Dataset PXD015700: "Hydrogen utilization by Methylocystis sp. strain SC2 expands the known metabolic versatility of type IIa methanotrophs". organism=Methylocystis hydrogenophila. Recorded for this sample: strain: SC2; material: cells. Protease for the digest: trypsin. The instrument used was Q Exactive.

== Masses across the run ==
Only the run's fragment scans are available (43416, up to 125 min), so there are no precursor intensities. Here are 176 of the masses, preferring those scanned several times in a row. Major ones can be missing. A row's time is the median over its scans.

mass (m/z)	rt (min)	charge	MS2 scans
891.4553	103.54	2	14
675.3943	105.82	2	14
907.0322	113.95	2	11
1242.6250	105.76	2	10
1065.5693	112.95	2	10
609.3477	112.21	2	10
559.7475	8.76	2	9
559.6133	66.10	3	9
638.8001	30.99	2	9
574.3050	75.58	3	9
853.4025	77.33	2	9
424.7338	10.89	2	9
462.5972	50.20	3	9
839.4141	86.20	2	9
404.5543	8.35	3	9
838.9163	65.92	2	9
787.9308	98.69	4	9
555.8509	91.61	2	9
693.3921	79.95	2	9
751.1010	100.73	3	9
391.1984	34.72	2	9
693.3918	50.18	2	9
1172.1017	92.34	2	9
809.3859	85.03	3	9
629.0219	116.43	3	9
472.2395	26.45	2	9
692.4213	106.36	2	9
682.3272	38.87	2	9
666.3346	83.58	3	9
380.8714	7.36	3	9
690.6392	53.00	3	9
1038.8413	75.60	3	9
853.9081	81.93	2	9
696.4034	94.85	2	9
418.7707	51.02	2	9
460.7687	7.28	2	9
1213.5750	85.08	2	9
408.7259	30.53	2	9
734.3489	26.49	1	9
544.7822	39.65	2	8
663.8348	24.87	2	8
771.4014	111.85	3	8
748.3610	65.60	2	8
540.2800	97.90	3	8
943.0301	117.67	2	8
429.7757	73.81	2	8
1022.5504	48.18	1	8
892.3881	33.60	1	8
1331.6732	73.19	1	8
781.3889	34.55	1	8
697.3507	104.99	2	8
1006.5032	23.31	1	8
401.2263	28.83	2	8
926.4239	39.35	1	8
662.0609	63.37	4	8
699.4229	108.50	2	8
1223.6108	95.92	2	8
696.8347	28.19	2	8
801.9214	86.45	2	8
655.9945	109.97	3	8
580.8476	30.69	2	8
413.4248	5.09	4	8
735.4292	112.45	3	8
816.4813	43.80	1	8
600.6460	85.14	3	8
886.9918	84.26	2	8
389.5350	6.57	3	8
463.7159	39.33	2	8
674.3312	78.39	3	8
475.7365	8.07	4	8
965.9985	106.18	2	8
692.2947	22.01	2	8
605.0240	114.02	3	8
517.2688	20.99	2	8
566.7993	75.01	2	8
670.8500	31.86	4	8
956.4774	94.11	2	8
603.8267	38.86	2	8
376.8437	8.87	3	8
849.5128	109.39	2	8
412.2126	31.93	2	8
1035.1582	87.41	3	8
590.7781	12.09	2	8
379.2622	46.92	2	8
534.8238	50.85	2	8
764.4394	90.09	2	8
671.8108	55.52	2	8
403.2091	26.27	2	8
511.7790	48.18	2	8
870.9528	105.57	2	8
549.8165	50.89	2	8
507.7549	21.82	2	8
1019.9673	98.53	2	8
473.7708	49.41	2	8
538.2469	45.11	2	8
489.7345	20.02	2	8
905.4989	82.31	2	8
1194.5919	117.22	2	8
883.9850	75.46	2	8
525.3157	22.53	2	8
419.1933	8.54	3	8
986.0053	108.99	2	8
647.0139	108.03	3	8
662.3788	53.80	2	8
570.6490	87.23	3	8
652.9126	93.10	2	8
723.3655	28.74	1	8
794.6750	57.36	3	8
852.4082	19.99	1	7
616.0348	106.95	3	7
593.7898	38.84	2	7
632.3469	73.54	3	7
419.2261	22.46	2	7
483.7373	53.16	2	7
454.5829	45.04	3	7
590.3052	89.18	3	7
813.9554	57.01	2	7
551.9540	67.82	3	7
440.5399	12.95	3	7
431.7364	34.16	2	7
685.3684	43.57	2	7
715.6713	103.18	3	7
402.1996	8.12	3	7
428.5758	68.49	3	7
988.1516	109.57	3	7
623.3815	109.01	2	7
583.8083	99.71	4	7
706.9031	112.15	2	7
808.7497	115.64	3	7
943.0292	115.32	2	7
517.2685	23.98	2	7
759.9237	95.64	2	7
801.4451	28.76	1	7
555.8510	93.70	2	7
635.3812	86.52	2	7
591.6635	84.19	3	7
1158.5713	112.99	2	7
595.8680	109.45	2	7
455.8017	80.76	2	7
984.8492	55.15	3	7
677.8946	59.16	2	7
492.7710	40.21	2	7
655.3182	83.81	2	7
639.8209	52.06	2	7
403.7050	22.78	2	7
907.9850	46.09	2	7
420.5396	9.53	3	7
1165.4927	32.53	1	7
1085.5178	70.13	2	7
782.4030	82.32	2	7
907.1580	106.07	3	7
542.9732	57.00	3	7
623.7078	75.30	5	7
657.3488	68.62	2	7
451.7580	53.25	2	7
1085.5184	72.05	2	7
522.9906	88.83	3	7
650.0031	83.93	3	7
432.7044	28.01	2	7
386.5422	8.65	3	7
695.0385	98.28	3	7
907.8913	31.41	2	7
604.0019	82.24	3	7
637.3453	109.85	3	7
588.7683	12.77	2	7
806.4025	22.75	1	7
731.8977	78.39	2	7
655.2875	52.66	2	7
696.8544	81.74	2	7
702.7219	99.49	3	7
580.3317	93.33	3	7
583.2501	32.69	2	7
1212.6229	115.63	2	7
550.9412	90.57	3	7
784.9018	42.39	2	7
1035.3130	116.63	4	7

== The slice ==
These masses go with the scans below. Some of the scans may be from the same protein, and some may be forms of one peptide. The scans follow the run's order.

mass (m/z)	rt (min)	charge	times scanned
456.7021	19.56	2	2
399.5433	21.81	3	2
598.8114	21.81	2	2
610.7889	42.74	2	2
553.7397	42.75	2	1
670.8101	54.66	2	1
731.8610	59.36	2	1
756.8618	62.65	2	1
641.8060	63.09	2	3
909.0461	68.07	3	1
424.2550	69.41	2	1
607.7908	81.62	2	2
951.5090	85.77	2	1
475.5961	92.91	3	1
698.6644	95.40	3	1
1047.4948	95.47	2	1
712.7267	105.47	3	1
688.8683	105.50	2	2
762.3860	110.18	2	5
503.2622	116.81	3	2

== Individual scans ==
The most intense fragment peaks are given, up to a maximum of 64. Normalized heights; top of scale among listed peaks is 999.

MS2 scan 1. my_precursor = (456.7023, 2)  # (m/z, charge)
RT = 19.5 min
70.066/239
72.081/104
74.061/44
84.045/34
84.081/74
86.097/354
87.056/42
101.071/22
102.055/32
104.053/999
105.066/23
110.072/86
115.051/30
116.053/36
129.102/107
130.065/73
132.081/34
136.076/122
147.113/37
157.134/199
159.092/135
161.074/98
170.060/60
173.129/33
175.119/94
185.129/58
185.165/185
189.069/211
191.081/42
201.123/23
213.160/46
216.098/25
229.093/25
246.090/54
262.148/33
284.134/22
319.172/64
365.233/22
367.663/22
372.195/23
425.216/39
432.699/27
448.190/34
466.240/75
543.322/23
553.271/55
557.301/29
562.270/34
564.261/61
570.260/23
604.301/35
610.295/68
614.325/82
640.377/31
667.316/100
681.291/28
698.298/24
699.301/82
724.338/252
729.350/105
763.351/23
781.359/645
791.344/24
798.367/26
Identified fragments:
ion	m/z
y1	175.119
y2	262.148
y3	319.172
y4	466.240
y5	553.271
y6	610.295
y7	667.316
y8	724.338
y9	781.359
b2	189.069
b3	246.090
y9-H2O	763.351
a2	161.074
p-NH3(2+)	448.190
int GG-CO	87.056
int GG	115.051
int GGGG	229.093
imm M	104.053
Candidates:
- MGGGGSFGSR: 99%
Protein: Tim44-like domain-containing protein (EHO51_05045, A0A3G8M2K7, Methylocystis rosea)

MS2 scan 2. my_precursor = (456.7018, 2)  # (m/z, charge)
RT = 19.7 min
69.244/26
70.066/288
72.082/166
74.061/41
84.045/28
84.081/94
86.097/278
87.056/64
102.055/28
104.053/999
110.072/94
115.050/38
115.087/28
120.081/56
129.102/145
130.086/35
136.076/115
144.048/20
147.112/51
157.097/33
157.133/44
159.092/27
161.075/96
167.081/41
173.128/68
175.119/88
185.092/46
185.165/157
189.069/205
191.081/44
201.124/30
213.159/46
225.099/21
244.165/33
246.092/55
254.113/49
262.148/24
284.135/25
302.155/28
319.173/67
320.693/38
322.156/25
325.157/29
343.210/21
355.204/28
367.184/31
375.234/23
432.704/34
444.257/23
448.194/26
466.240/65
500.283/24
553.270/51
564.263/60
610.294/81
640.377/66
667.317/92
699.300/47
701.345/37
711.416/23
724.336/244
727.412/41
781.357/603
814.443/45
The same precursor as scan 1 and at about the same time. The peaks in common include scan 1's y2, y3, y4, y5, y6, y7, y8 and y9.
Identified fragments:
ion	m/z
y1	175.119
y2	262.148
y3	319.173
y4	466.240
y5	553.270
y6	610.294
y7	667.317
y8	724.336
y9	781.357
b2	189.069
b3	246.092
y7-H2O(2+)	325.157
a2	161.075
p-NH3(2+)	448.194
int GG-CO	87.056
int GG	115.050
imm M	104.053
imm F	120.081
Candidates:
- MGGGGSFGSR: 99%
Protein: Tim44-like domain-containing protein (EHO51_05045, A0A3G8M2K7, Methylocystis rosea)

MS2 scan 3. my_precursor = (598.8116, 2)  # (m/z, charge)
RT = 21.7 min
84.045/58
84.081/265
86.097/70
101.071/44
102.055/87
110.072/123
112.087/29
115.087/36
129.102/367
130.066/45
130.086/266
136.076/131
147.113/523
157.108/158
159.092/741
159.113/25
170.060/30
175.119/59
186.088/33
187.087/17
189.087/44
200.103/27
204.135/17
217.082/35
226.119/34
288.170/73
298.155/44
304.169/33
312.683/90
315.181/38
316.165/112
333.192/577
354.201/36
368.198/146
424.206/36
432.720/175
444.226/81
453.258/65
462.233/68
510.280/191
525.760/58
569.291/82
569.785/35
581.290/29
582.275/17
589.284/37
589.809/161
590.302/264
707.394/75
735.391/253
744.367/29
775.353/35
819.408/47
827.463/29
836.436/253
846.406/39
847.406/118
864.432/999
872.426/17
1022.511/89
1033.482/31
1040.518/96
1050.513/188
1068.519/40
Identified fragments:
ion	m/z
y1	147.113
y2	333.192
y3	462.233
y6	744.367
y8	872.426
y10	1040.518
b5	453.258
b6	510.280
b7(2+)	304.169
b8	735.391
b8(2+)	368.198
b9	864.432
b9(2+)	432.720
b10	1050.513
b10(2+)	525.760
y1-H2O	129.102
y1-NH3	130.086
y2-H2O	315.181
y2-NH3	316.165
y3-H2O	444.226
y10-H2O	1022.511
b9-NH3	847.406
b9-NH3(2+)	424.206
b10-NH3	1033.482
a8	707.394
a9	836.436
p-H2O(2+)	589.809
int GAG	186.088
int AGA	200.103
int PQ	226.119
imm E-H2O	84.045
imm K-NH3	84.081
imm Q	101.071
imm E	102.055
imm R-NH3	112.087
imm W	159.092
Candidates:
- RPAGAGPQEWK: 99%
Protein: Tim44-like domain-containing protein (EHO51_05045, A0A3G8M2K7, Methylocystis rosea)

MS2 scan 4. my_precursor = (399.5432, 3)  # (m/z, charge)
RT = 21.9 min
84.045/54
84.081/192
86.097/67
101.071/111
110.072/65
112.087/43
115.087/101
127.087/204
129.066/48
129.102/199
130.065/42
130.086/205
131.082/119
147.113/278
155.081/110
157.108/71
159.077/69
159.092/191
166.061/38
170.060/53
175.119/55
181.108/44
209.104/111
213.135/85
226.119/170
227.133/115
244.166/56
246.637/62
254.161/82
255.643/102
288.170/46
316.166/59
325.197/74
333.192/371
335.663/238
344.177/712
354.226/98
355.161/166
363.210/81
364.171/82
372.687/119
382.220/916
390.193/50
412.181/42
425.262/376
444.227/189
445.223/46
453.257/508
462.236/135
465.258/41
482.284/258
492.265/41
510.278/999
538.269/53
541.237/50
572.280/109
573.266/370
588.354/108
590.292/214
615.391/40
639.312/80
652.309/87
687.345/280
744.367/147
The same neutral mass as scan 3, in a different charge state and at about the same time. The peaks in common include that scan's b5, b6, y1, y2, y3 and y6.
Identified fragments:
ion	m/z
y1	147.113
y2	333.192
y3	462.236
y4	590.292
y5	687.345
y5(2+)	344.177
y6	744.367
y6(2+)	372.687
b2	254.161
b3	325.197
b4	382.220
b5	453.257
b5(2+)	227.133
b6	510.278
b6(2+)	255.643
y1-H2O	129.102
y1-NH3	130.086
y2-NH3	316.166
y3-H2O	444.227
y4-H2O	572.280
y4-NH3	573.266
y5-NH3(2+)	335.663
y6-NH3(2+)	364.171
b6-H2O	492.265
b6-H2O(2+)	246.637
a4	354.226
a5	425.262
a6	482.284
int GP-CO	127.087
int AG	129.066
int GP	155.081
int PQ	226.119
int PQE	355.161
int GPQE	412.181
int PQEW	541.237
imm E-H2O	84.045
imm K-NH3	84.081
imm Q	101.071
imm R-NH3	112.087
imm W	159.092
Candidates:
- RPAGAGPQEWK: 99%
Protein: Tim44-like domain-containing protein (EHO51_05045, A0A3G8M2K7, Methylocystis rosea)

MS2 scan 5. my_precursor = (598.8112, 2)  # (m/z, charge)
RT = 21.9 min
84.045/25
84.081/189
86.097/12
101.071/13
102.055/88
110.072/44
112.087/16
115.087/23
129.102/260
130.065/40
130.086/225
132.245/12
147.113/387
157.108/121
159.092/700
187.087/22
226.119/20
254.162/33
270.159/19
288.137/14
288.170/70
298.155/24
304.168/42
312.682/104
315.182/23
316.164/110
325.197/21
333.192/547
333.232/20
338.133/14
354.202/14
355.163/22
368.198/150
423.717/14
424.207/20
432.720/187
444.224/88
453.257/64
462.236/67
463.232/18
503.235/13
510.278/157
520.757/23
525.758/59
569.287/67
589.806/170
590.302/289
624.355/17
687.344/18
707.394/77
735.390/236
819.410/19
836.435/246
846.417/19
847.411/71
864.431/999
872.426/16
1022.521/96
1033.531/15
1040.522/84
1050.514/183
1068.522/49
Same neutral mass as scan 4, in a different charge state and at about the same time. Recurring here: that scan's b2, b3, b5, b6, y1, y2, y3 and y5.
Identified fragments:
ion	m/z
y1	147.113
y2	333.192
y3	462.236
y5	687.344
y8	872.426
y10	1040.522
y10(2+)	520.757
b2	254.162
b3	325.197
b5	453.257
b6	510.278
b7(2+)	304.168
b8	735.390
b8(2+)	368.198
b9	864.431
b9(2+)	432.720
b10	1050.514
b10(2+)	525.758
y1-H2O	129.102
y1-NH3	130.086
y2-H2O	315.182
y2-NH3	316.164
y3-H2O	444.224
y9-H2O(2+)	463.232
b9-H2O	846.417
b9-NH3	847.411
b9-H2O(2+)	423.717
b9-NH3(2+)	424.207
a8	707.394
a9	836.435
a10	1022.521
p-H2O(2+)	589.806
int PQ	226.119
int PQE	355.163
imm E-H2O	84.045
imm K-NH3	84.081
imm Q	101.071
imm E	102.055
imm R-NH3	112.087
imm W	159.092
Candidates:
- RPAGAGPQEWK: 99%
Protein: Tim44-like domain-containing protein (EHO51_05045, A0A3G8M2K7, Methylocystis rosea)

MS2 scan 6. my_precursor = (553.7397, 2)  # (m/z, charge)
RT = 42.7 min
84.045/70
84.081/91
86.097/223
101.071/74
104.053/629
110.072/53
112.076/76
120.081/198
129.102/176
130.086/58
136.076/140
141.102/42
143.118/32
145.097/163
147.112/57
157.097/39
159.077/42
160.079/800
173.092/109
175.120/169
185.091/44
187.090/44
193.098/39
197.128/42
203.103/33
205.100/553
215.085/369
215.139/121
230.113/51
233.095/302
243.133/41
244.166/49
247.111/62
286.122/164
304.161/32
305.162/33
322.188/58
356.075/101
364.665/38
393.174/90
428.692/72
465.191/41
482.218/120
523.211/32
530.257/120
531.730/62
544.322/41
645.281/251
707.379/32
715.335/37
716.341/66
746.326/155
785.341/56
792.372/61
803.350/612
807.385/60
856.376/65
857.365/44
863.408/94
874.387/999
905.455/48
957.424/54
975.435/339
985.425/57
Identified fragments:
ion	m/z
y1	175.120
y2	322.188
y3	482.218
y4	645.281
y5	746.326
y6	803.350
y7	874.387
y8	975.435
b2	233.095
y2-NH3	305.162
y3-NH3	465.191
y5-H2O(2+)	364.665
y6-H2O	785.341
y6-H2O(2+)	393.174
y7-H2O	856.376
y7-NH3	857.365
y7-H2O(2+)	428.692
y8-H2O	957.424
b2-H2O	215.085
b3-H2O	286.122
a2	205.100
int TA-CO	145.097
int GT	159.077
int TA	173.092
int TAG	230.113
imm M	104.053
imm F	120.081
imm Y	136.076
Candidates:
- MTAGTYC(+57.02)FR: 99%
Protein: Serine--tRNA ligase (serS, A0A3G8M637, Methylocystis rosea)

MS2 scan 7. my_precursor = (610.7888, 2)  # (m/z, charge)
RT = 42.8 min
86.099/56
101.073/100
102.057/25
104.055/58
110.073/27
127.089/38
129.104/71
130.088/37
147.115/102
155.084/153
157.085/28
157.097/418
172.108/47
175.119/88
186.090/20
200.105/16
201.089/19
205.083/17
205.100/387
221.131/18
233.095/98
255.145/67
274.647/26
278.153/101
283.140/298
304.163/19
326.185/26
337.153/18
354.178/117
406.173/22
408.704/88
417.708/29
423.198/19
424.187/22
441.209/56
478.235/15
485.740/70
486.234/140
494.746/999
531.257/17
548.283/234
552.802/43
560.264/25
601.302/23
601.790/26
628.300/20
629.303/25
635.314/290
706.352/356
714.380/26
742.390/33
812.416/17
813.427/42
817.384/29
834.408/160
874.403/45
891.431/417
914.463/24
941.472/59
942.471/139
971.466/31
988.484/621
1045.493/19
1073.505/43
Identified fragments:
ion	m/z
y1	175.119
y2	304.163
y4	548.283
y5	635.314
y6	706.352
y7	834.408
y7(2+)	417.708
y8	891.431
y9	988.484
y9(2+)	494.746
y10(2+)	560.264
b2	233.095
y4-NH3	531.257
y7-NH3	817.384
y7-H2O(2+)	408.704
y8-NH3	874.403
y9-NH3	971.466
y9-H2O(2+)	485.740
y9-NH3(2+)	486.234
a2	205.100
p-H2O(2+)	601.790
int PGQ	283.140
int PGQA	354.178
int PGQAS	441.209
imm M	104.055
Candidates:
- TMPGQASPFER: 99%
Protein: Tim44-like domain-containing protein (EHO51_05045, A0A3G8M2K7, Methylocystis rosea)

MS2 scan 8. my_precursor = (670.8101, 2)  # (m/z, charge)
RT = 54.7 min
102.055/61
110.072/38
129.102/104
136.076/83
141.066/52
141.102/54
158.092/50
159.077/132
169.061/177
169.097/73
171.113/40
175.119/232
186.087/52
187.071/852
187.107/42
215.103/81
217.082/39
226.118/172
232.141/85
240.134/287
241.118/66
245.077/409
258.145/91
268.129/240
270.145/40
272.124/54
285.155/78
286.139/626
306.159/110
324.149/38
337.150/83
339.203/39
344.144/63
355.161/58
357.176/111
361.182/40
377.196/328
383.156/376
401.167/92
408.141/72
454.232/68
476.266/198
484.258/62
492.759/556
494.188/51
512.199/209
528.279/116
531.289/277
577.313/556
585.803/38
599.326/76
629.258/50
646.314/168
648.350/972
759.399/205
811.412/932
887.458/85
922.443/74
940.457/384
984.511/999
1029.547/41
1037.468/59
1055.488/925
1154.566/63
Identified fragments:
ion	m/z
y1	175.119
y2	306.159
y3	377.196
y4	476.266
y5	577.313
y6	648.350
y7	811.412
y8	940.457
y9	1055.488
b2	187.071
b3	286.139
b4	401.167
y1-NH3	158.092
y8-H2O	922.443
y9-H2O	1037.468
b2-H2O	169.061
b3-H2O	268.129
b4-H2O	383.156
b5-H2O	512.199
a1	102.055
a2	159.077
a3	258.145
int VA	171.113
int VD-CO	187.107
int VD	215.103
int DE-CO	217.082
int DE	245.077
int GVD	272.124
int VDE	344.144
int DEY	408.141
imm Y	136.076
Candidates:
- EGVDEYATVAMR: 99%
Protein: Tim44-like domain-containing protein (EHO51_05045, A0A3G8M2K7, Methylocystis rosea)

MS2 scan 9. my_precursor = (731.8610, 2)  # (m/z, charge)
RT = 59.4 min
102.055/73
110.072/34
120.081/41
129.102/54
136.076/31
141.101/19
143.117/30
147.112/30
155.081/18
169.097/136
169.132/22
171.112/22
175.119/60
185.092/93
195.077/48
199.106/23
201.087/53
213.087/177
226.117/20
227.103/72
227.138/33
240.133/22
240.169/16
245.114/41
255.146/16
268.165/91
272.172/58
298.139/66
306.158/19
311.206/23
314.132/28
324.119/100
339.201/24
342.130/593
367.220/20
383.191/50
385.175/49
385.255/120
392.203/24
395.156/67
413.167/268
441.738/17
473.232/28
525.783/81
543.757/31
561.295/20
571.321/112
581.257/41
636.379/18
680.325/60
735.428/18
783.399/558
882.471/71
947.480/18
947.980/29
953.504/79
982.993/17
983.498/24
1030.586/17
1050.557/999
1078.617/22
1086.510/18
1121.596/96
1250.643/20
Identified fragments: -
Candidates: unknown

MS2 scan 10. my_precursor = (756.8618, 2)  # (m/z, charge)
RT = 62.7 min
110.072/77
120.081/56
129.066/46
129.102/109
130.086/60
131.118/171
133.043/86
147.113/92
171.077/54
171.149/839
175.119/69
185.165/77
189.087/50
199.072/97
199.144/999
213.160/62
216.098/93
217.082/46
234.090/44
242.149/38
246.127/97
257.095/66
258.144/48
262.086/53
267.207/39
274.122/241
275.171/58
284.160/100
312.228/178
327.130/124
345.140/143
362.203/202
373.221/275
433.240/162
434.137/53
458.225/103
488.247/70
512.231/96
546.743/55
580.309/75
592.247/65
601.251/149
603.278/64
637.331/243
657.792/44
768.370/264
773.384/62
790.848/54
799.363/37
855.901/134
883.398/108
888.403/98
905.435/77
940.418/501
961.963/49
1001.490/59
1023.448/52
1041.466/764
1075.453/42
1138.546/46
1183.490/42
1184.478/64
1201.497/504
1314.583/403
Identified fragments:
ion	m/z
y1	147.113
y2	275.171
y3	362.203
y4	433.240
y5	580.309
y6	637.331
y7	768.370
y8	883.398
y9	940.418
y10	1041.466
y11	1201.497
y11(2+)	601.251
y12	1314.583
y12(2+)	657.792
b2	199.144
b3	312.228
y1-H2O	129.102
y1-NH3	130.086
y2-NH3	258.144
y10-H2O	1023.448
y10-H2O(2+)	512.231
y11-H2O	1183.490
y11-NH3	1184.478
y11-H2O(2+)	592.247
a2	171.149
int VL-CO	185.165
int VL	213.160
int SQ	216.098
int C(+57.02)T-CO	234.090
int LC(+57.02)-CO	246.127
int C(+57.02)T	262.086
int LC(+57.02)	274.122
int C(+57.02)TGD	434.137
imm F	120.081
imm C(cam)	133.043
Candidates:
- VVLC(+57.02)TGDMGFASQK: 99%
Protein: Serine--tRNA ligase (serS, A0A3G8M637, Methylocystis rosea)

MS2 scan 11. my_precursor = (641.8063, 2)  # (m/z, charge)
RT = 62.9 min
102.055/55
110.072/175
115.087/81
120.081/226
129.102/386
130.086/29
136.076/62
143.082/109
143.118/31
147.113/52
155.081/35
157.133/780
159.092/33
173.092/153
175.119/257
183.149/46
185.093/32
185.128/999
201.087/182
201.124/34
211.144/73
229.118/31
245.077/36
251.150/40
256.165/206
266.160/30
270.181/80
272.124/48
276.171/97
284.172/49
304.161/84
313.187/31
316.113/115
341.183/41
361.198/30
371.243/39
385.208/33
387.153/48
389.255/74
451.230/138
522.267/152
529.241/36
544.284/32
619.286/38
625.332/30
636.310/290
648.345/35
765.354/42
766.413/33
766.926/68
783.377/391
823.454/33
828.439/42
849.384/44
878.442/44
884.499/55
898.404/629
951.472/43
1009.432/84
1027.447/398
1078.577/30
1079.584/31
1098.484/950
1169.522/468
Identified fragments:
ion	m/z
y1	175.119
y2	304.161
y3	451.230
y4	522.267
y5	636.310
y6	783.377
y7	898.404
y8	1027.447
y9	1098.484
y10	1169.522
b2	185.128
b3	256.165
b4	385.208
y5-NH3	619.286
y8-H2O	1009.432
a2	157.133
int AA-CO	115.087
int AA	143.082
int AE-CO	173.092
int AE	201.087
int ED	245.077
int AAE	272.124
int AED	316.113
int AAED	387.153
imm E	102.055
imm F	120.081
Candidates:
- IAAEDFNAFER: 99%
Protein: Tim44-like domain-containing protein (EHO51_05045, A0A3G8M2K7, Methylocystis rosea)

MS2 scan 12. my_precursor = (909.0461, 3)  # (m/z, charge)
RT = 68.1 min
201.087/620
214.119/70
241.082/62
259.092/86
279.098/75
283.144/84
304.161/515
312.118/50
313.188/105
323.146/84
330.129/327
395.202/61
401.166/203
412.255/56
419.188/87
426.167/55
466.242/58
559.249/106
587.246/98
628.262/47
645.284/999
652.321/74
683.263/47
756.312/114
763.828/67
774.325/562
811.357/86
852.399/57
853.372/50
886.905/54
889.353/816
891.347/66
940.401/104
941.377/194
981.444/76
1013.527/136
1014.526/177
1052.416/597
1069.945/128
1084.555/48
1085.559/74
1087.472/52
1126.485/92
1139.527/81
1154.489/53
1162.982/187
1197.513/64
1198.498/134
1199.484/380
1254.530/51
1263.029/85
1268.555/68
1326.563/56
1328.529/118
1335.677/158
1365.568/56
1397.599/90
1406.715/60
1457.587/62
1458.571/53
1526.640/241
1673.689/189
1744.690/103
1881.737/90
Identified fragments:
ion	m/z
y2	304.161
y3	419.188
y5	645.284
y5(2+)	323.146
y6	774.325
y7	889.353
y8	1052.416
y9	1199.484
y10	1328.529
y14	1744.690
y15	1881.737
y15(2+)	941.377
y18(2+)	1069.945
y19(2+)	1162.982
y20(2+)	1198.498
y21(2+)	1263.029
b2	201.087
b3	330.129
b4	401.166
b5	587.246
b9	981.444
b12	1268.555
b13	1397.599
b14	1526.640
b14(2+)	763.828
y5-NH3	628.262
y6-H2O	756.312
b3-H2O	312.118
a5	559.249
int EE-H2O	241.082
int EE	259.092
int YD	279.098
int SAVH	395.202
int FYD	426.167
Candidates:
- AEEAWSAVHATDEEFYDEPEDER: 99%
Protein: Uncharacterized protein (F7D13_10630, A0ABX6ELJ1, Methylocystis rosea)

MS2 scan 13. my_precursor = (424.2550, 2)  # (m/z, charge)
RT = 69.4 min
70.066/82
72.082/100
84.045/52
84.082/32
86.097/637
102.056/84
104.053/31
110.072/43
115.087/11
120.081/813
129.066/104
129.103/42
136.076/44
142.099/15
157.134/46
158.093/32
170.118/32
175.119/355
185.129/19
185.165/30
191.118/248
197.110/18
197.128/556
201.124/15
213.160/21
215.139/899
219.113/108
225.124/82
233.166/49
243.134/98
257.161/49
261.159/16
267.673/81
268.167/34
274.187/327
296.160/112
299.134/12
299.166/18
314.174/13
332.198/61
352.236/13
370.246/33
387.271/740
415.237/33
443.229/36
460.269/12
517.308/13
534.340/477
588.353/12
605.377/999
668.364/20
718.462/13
Identified fragments:
ion	m/z
y1	175.119
y2	274.187
y3	387.271
y4	534.340
y4(2+)	267.673
y5	605.377
y6	718.462
b2	243.134
b3	314.174
y1-NH3	158.093
y2-NH3	257.161
y3-NH3	370.246
y4-NH3	517.308
y5-NH3	588.353
b2-H2O	225.124
b3-H2O	296.160
b4-H2O	443.229
a1	102.056
a2	215.139
int IA-CO	157.134
int IA	185.129
int LV-CO	185.165
int AF-CO	191.118
int LV	213.160
int AF	219.113
int FL-CO	233.166
int FL	261.159
int IAF	332.198
imm V	72.082
imm E-H2O	84.045
imm L/I	86.097
imm F	120.081
Candidates:
- EIAFLVR: 99%
Protein: Efflux RND transporter periplasmic adaptor subunit (EHO51_11905, A0A3G8M5V7, Methylocystis rosea)

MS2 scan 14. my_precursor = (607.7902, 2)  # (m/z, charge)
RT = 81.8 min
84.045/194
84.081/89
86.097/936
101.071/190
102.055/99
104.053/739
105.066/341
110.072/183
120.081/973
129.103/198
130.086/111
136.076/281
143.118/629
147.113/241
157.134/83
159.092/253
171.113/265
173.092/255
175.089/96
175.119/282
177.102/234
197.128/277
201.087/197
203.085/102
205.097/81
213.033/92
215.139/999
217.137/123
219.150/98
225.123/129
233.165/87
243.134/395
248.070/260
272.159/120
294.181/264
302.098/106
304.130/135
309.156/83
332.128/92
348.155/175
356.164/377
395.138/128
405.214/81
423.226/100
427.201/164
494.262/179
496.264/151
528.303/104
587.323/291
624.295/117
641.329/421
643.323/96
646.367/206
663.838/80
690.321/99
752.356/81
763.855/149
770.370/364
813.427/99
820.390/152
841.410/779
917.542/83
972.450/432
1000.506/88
Identified fragments:
ion	m/z
y1	147.113
y2	294.181
y3	423.226
y4	494.262
y5	641.329
y6	770.370
y7	841.410
y8	972.450
b2	243.134
y1-H2O	129.103
y1-NH3	130.086
y3-H2O	405.214
y6-H2O	752.356
b2-H2O	225.123
b3-H2O	356.164
b4-H2O	427.201
a1	102.055
a2	215.139
int AE-CO	173.092
int MA-CO	175.089
int AE	201.087
int MA	203.085
int MAE	332.128
int AEF	348.155
imm E-H2O	84.045
imm K-NH3	84.081
imm L/I	86.097
imm M	104.053
imm F	120.081
Candidates:
- ELMAEFAEFK: 99%
Protein: Uncharacterized protein (F7D13_10630, A0ABX6ELJ1, Methylocystis rosea)

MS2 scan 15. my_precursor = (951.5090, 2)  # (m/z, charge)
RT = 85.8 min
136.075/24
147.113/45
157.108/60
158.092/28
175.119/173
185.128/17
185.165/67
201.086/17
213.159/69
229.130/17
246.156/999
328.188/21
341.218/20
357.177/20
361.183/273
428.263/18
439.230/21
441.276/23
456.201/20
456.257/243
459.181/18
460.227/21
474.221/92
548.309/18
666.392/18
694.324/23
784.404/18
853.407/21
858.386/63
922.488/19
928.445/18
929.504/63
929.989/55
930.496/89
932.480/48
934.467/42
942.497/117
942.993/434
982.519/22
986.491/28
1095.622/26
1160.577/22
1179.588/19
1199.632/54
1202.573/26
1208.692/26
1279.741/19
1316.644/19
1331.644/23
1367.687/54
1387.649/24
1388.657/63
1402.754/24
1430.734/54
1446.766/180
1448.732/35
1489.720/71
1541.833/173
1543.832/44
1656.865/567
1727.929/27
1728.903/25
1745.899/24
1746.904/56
Identified fragments:
ion	m/z
y1	175.119
y2	246.156
y3	361.183
y6	694.324
y13	1446.766
y16	1745.899
b4	456.257
b6	666.392
b9	982.519
b10	1095.622
b10(2+)	548.309
b11	1208.692
b12	1279.741
b14	1541.833
b15	1656.865
b16	1727.929
y1-H2O	157.108
y1-NH3	158.092
y2-NH3	229.130
y4-NH3	459.181
y16-NH3	1728.903
b4-NH3	439.230
a4	428.263
p-H2O(2+)	942.497
p-NH3(2+)	942.993
int LA	185.128
Candidates:
- RGLEPISTQLLAFDDAR: 50%
- RGLEPLSTQLLAFDDAR: 50%
Protein: Serine--tRNA ligase (serS, A0A3G8M637, Methylocystis rosea)

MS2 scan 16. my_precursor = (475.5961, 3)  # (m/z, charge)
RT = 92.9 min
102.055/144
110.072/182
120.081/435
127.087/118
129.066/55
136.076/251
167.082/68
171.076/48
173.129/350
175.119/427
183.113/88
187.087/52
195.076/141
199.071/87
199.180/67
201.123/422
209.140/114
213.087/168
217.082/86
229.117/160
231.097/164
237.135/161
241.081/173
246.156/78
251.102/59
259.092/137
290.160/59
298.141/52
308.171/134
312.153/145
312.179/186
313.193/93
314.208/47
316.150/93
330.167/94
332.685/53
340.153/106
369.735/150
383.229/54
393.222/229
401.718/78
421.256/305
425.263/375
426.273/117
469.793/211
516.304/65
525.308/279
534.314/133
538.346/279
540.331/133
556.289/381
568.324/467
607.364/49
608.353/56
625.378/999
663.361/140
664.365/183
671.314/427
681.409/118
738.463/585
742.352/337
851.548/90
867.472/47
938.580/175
Identified fragments:
ion	m/z
y1	175.119
y2	312.179
y3	425.263
y4	538.346
y5	625.378
y5(2+)	313.193
y6	738.463
y6(2+)	369.735
y7	851.548
y7(2+)	426.273
y8	938.580
y8(2+)	469.793
y9(2+)	534.314
b2	259.092
y5-H2O	607.364
y5-NH3	608.353
y9-H2O(2+)	525.308
b2-H2O	241.081
b3-H2O	340.153
a1	102.055
a2	231.097
a3	330.167
int SL-CO	173.129
int SL-H2O	183.113
int ES-H2O	199.071
int SL	201.123
int ES	217.082
int EV	229.117
int VES-H2O	298.141
int SLL	314.208
int VES	316.150
imm H	110.072
Candidates:
- EEVESLLSLLHR: 99%
Protein: Isoprenyl transferase (F7D13_03665, A0ABX6EF04, Methylocystis rosea)

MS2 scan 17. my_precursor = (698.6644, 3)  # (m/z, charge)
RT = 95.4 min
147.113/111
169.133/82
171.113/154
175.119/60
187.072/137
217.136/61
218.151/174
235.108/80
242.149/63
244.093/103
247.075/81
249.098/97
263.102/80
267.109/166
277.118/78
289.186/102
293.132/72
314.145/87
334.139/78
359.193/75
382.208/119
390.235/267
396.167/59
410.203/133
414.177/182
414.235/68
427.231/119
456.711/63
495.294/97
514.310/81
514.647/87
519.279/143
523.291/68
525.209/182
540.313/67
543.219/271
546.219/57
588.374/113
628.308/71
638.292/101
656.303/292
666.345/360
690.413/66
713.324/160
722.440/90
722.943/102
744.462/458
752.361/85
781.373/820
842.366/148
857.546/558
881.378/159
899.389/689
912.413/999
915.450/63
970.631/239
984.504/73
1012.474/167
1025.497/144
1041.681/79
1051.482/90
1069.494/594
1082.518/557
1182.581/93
Identified fragments:
ion	m/z
y1	147.113
y2	218.151
y3	289.186
y4	390.235
y5	519.279
y6	666.345
y7	781.373
y8	912.413
y8(2+)	456.711
y9	1025.497
y10	1082.518
b2	267.109
b3	414.177
b4	543.219
b5	656.303
b6	713.324
b7	842.366
b8	899.389
b9	1012.474
b10	1069.494
b11	1182.581
b2-H2O	249.098
b3-H2O	396.167
b4-H2O	525.209
b5-H2O	638.292
b8-H2O	881.378
b10-H2O	1051.482
a5	628.308
int GE	187.072
int DF-CO	235.108
int GEG	244.093
int MD	247.075
int DF	263.102
int FE	277.118
Candidates:
- EHFEIGEGLGLMDFETAAK: 99%
Protein: Serine--tRNA ligase (serS, A0A3G8M637, Methylocystis rosea)
Another precursor seems to contribute: LGANAILGVSLAVAK (2+), giving b2 171.113, b3 242.149, b5 427.231, b6 540.313, y6 588.374, y8 744.462, y9 857.546, y10 970.631

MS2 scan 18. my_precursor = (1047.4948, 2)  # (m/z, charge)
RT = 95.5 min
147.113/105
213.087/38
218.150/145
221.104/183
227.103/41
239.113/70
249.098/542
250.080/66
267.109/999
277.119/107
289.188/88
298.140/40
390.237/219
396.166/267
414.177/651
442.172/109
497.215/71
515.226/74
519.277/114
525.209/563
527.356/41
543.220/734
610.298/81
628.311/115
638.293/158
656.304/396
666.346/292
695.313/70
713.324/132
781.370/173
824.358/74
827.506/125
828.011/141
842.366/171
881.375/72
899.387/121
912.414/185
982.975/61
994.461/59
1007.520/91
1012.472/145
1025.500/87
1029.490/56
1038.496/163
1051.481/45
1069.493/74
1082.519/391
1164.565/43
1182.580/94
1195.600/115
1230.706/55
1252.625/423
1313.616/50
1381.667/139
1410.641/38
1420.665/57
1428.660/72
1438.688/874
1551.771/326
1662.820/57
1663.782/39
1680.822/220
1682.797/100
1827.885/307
The same neutral mass as scan 17, at another charge and at about the same time. The peaks in common include that scan's y3, y4, y5, y6, y7, y8, y9 and y10.
Identified fragments:
ion	m/z
y1	147.113
y2	218.150
y3	289.188
y4	390.237
y5	519.277
y6	666.346
y7	781.370
y8	912.414
y9	1025.500
y10	1082.519
y11	1195.600
y12	1252.625
y13	1381.667
y14	1438.688
y15	1551.771
y16	1680.822
y17	1827.885
y18(2+)	982.975
b2	267.109
b3	414.177
b4	543.220
b5	656.304
b6	713.324
b7	842.366
b8	899.387
b9	1012.472
b10	1069.493
b11	1182.580
b12	1313.616
y14-H2O	1420.665
y16-NH3	1663.782
b2-H2O	249.098
b3-H2O	396.166
b4-H2O	525.209
b5-H2O	638.293
b6-H2O	695.313
b7-H2O	824.358
b8-H2O	881.375
b9-H2O	994.461
b10-H2O	1051.481
b11-H2O	1164.565
b13-H2O	1410.641
a2	239.113
a4	515.226
a5	628.311
p-H2O(2+)	1038.496
int FE	277.119
Candidates:
- EHFEIGEGLGLMDFETAAK: 99%
Protein: Serine--tRNA ligase (serS, A0A3G8M637, Methylocystis rosea)

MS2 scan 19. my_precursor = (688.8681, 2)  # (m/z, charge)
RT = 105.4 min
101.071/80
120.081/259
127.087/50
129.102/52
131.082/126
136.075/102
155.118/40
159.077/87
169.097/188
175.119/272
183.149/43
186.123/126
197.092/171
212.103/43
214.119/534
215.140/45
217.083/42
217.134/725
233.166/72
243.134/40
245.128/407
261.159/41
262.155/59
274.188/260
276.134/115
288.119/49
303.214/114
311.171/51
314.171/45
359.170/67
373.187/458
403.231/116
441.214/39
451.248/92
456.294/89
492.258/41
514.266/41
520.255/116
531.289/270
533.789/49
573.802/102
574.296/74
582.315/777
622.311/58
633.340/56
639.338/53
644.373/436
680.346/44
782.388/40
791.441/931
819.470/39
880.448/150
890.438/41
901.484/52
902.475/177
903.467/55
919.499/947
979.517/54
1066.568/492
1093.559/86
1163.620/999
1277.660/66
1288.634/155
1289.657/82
Identified fragments:
ion	m/z
y1	175.119
y2	274.188
y3	403.231
y4	531.289
y5	644.373
y6	791.441
y7	919.499
y8	1066.568
y8(2+)	533.789
y9	1163.620
y9(2+)	582.315
y10	1277.660
y10(2+)	639.338
b2	214.119
b3	311.171
y4-NH3	514.266
y7-H2O	901.484
y7-NH3	902.475
y7-H2O(2+)	451.248
y9-NH3(2+)	573.802
b2-NH3	197.092
b4-NH3	441.214
a2	186.123
int NP	212.103
int PF-CO	217.134
int FL-CO	233.166
int PF	245.128
int FL	261.159
int FQ	276.134
int NPF	359.170
int PFQ	373.187
int PFQF	520.255
int PFQFL	633.340
imm Q	101.071
imm F	120.081
Candidates:
- VNPFQFLQEVR: 99%
Protein: Protein translocase subunit SecE (secE, A0A3G8MAY3, Methylocystis rosea)

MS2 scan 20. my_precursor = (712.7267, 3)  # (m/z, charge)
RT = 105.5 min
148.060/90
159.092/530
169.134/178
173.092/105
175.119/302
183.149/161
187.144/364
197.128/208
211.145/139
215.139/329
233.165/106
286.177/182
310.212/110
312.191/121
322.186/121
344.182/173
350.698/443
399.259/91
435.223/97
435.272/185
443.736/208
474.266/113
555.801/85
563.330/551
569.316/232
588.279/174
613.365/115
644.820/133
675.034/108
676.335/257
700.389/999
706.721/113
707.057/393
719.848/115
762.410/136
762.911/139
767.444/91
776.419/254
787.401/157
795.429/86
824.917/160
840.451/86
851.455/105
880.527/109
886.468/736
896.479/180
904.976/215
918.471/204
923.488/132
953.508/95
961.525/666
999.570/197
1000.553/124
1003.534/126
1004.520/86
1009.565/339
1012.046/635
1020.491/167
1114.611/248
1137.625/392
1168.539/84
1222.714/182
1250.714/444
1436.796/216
Identified fragments:
ion	m/z
y1	175.119
y2	322.186
y3	435.272
y4	563.330
y5	700.389
y5(2+)	350.698
y6	886.468
y6(2+)	443.736
y12(2+)	762.410
y13(2+)	840.451
y14(2+)	904.976
y15(2+)	961.525
y16(2+)	1012.046
y16(3+)	675.034
b2	215.139
b5	613.365
b7	767.444
b8	880.527
b9	1009.565
b10	1137.625
b10(2+)	569.316
b11	1250.714
b12	1436.796
b14(2+)	851.455
y6-NH3(2+)	435.223
y8-NH3(2+)	555.801
y14-NH3(2+)	896.479
y16-NH3(2+)	1003.534
b2-H2O	197.128
b3-H2O	310.212
a2	187.144
a11	1222.714
p-H2O(3+)	706.721
p-NH3(3+)	707.057
int TLE	344.182
imm W	159.092
y12(2+) M+1	762.911
Candidates:
- LTLERPGIEQLWHQLFR: 99%
Protein: Efflux RND transporter periplasmic adaptor subunit (EHO51_11905, A0A3G8M5V7, Methylocystis rosea)

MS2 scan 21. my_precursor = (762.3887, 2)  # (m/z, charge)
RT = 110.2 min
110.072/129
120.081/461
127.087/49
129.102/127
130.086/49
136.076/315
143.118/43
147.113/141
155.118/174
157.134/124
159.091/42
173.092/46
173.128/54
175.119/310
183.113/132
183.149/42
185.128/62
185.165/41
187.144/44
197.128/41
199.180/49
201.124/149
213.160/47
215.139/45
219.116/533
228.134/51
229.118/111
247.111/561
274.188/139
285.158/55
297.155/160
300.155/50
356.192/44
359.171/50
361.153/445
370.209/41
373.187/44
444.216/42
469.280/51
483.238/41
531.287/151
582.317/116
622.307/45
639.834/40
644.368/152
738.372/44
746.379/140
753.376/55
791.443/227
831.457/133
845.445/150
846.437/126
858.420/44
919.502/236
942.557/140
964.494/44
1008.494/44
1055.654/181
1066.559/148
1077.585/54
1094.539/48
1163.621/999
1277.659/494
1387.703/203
Relative to scan 19, the neutral mass is about 147.04 Da heavier. Shared peaks include scan 19's y4, y5, y6, y7, y8, y9, y9(2+) and y10. Shifted by that mass: scan 19's b2 to 361.153 (b3 here).
Identified fragments:
ion	m/z
y1	175.119
y2	274.188
y4	531.287
y5	644.368
y6	791.443
y7	919.502
y8	1066.559
y9	1163.621
y9(2+)	582.317
y10	1277.659
b2	247.111
b3	361.153
b2-CH4SO	183.113
b3-CH4SO	297.155
a2	219.116
p-H2O(2+)	753.376
int EV-CO	201.124
int EV	229.118
int NPF	359.171
int PFQ	373.187
imm F	120.081
Candidates:
- M(+15.99)VNPFQFLQEVR: 99%
Protein: Protein translocase subunit SecE (secE, A0A3G8MAY3, Methylocystis rosea)

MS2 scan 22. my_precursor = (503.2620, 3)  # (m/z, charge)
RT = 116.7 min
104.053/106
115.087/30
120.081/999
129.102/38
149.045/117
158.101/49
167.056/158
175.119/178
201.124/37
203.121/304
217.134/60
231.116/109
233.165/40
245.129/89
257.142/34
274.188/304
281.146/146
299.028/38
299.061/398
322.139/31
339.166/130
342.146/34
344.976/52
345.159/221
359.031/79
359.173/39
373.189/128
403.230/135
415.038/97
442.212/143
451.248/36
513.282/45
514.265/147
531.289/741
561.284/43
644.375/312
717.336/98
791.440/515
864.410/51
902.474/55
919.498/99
Against scan 21, the neutral mass is about 16.00 Da lighter. Recurring here: scan 21's y1, y2, y4, y5, y6 and y7. Shifted by that mass: that scan's b2 to 231.116, b3 to 345.159.
Identified fragments:
ion	m/z
y1	175.119
y2	274.188
y3	403.230
y4	531.289
y5	644.375
y6	791.440
y7	919.498
b2	231.116
b3	345.159
b4	442.212
b6	717.336
b7	864.410
y4-H2O	513.282
y4-NH3	514.265
y4-H2O(2+)	257.142
y7-NH3	902.474
y7-H2O(2+)	451.248
a2	203.121
int PF-CO	217.134
int PF	245.129
int NPF	359.173
int PFQ	373.189
imm M	104.053
imm F	120.081
Candidates:
- MVNPFQFLQEVR: 99%
Protein: Protein translocase subunit SecE (secE, A0A3G8MAY3, Methylocystis rosea)

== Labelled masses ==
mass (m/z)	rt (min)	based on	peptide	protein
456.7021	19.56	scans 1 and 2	MGGGGSFGSR	Tim44-like domain-containing protein (A0A3G8M2K7)
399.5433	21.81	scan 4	RPAGAGPQEWK	Tim44-like domain-containing protein (A0A3G8M2K7)
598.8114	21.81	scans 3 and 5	RPAGAGPQEWK	Tim44-like domain-containing protein (A0A3G8M2K7)
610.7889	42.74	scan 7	TMPGQASPFER	Tim44-like domain-containing protein (A0A3G8M2K7)
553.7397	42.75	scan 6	MTAGTYC(+57.02)FR	serS
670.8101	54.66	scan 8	EGVDEYATVAMR	Tim44-like domain-containing protein (A0A3G8M2K7)
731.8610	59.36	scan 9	unknown	-
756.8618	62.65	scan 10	VVLC(+57.02)TGDMGFASQK	serS
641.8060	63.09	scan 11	IAAEDFNAFER	Tim44-like domain-containing protein (A0A3G8M2K7)
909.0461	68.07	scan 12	AEEAWSAVHATDEEFYDEPEDER	Uncharacterized protein (A0ABX6ELJ1)
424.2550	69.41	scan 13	EIAFLVR	Efflux RND transporter periplasmic adaptor subunit (A0A3G8M5V7)
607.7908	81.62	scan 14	ELMAEFAEFK	Uncharacterized protein (A0ABX6ELJ1)
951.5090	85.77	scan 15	RGLEPISTQLLAFDDAR (I or L uncertain)	serS
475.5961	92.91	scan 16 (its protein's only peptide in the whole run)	EEVESLLSLLHR	Isoprenyl transferase (A0ABX6EF04) (rests on one peptide)
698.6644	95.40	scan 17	EHFEIGEGLGLMDFETAAK	serS
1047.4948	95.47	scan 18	EHFEIGEGLGLMDFETAAK	serS
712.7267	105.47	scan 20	LTLERPGIEQLWHQLFR	Efflux RND transporter periplasmic adaptor subunit (A0A3G8M5V7)
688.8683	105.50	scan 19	VNPFQFLQEVR	secE
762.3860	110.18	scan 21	M(+15.99)VNPFQFLQEVR	secE
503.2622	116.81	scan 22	MVNPFQFLQEVR	secE

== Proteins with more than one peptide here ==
- Scans 1, 2, 3, 4, 5, 7, 8 and 11: 5 peptides of Tim44-like domain-containing protein (EHO51_05045, A0A3G8M2K7, Methylocystis rosea). These scans cover residues 32-41, 54-64, 196-206, 267-278 and 311-321 of its 329 residues.
- Scans 6, 10, 15, 17 and 18: 4 peptides of Serine--tRNA ligase (serS, A0A3G8M637, Methylocystis rosea). These scans cover residues 21-37, 140-158, 291-299 and 357-370 of its 461 residues.
- Scans 12 and 14: 2 peptides of Uncharacterized protein (F7D13_10630, A0ABX6ELJ1, Methylocystis rosea). These scans cover residues 8-17 and 58-80 of its 368 residues.
- Scans 13 and 20: 2 peptides of Efflux RND transporter periplasmic adaptor subunit (EHO51_11905, A0A3G8M5V7, Methylocystis rosea). These scans cover residues 286-292 and 314-330 of its 338 residues.
- Scans 19, 21 and 22: 2 peptides of Protein translocase subunit SecE (secE, A0A3G8MAY3, Methylocystis rosea). These scans cover residues 1-12 of its 63 residues.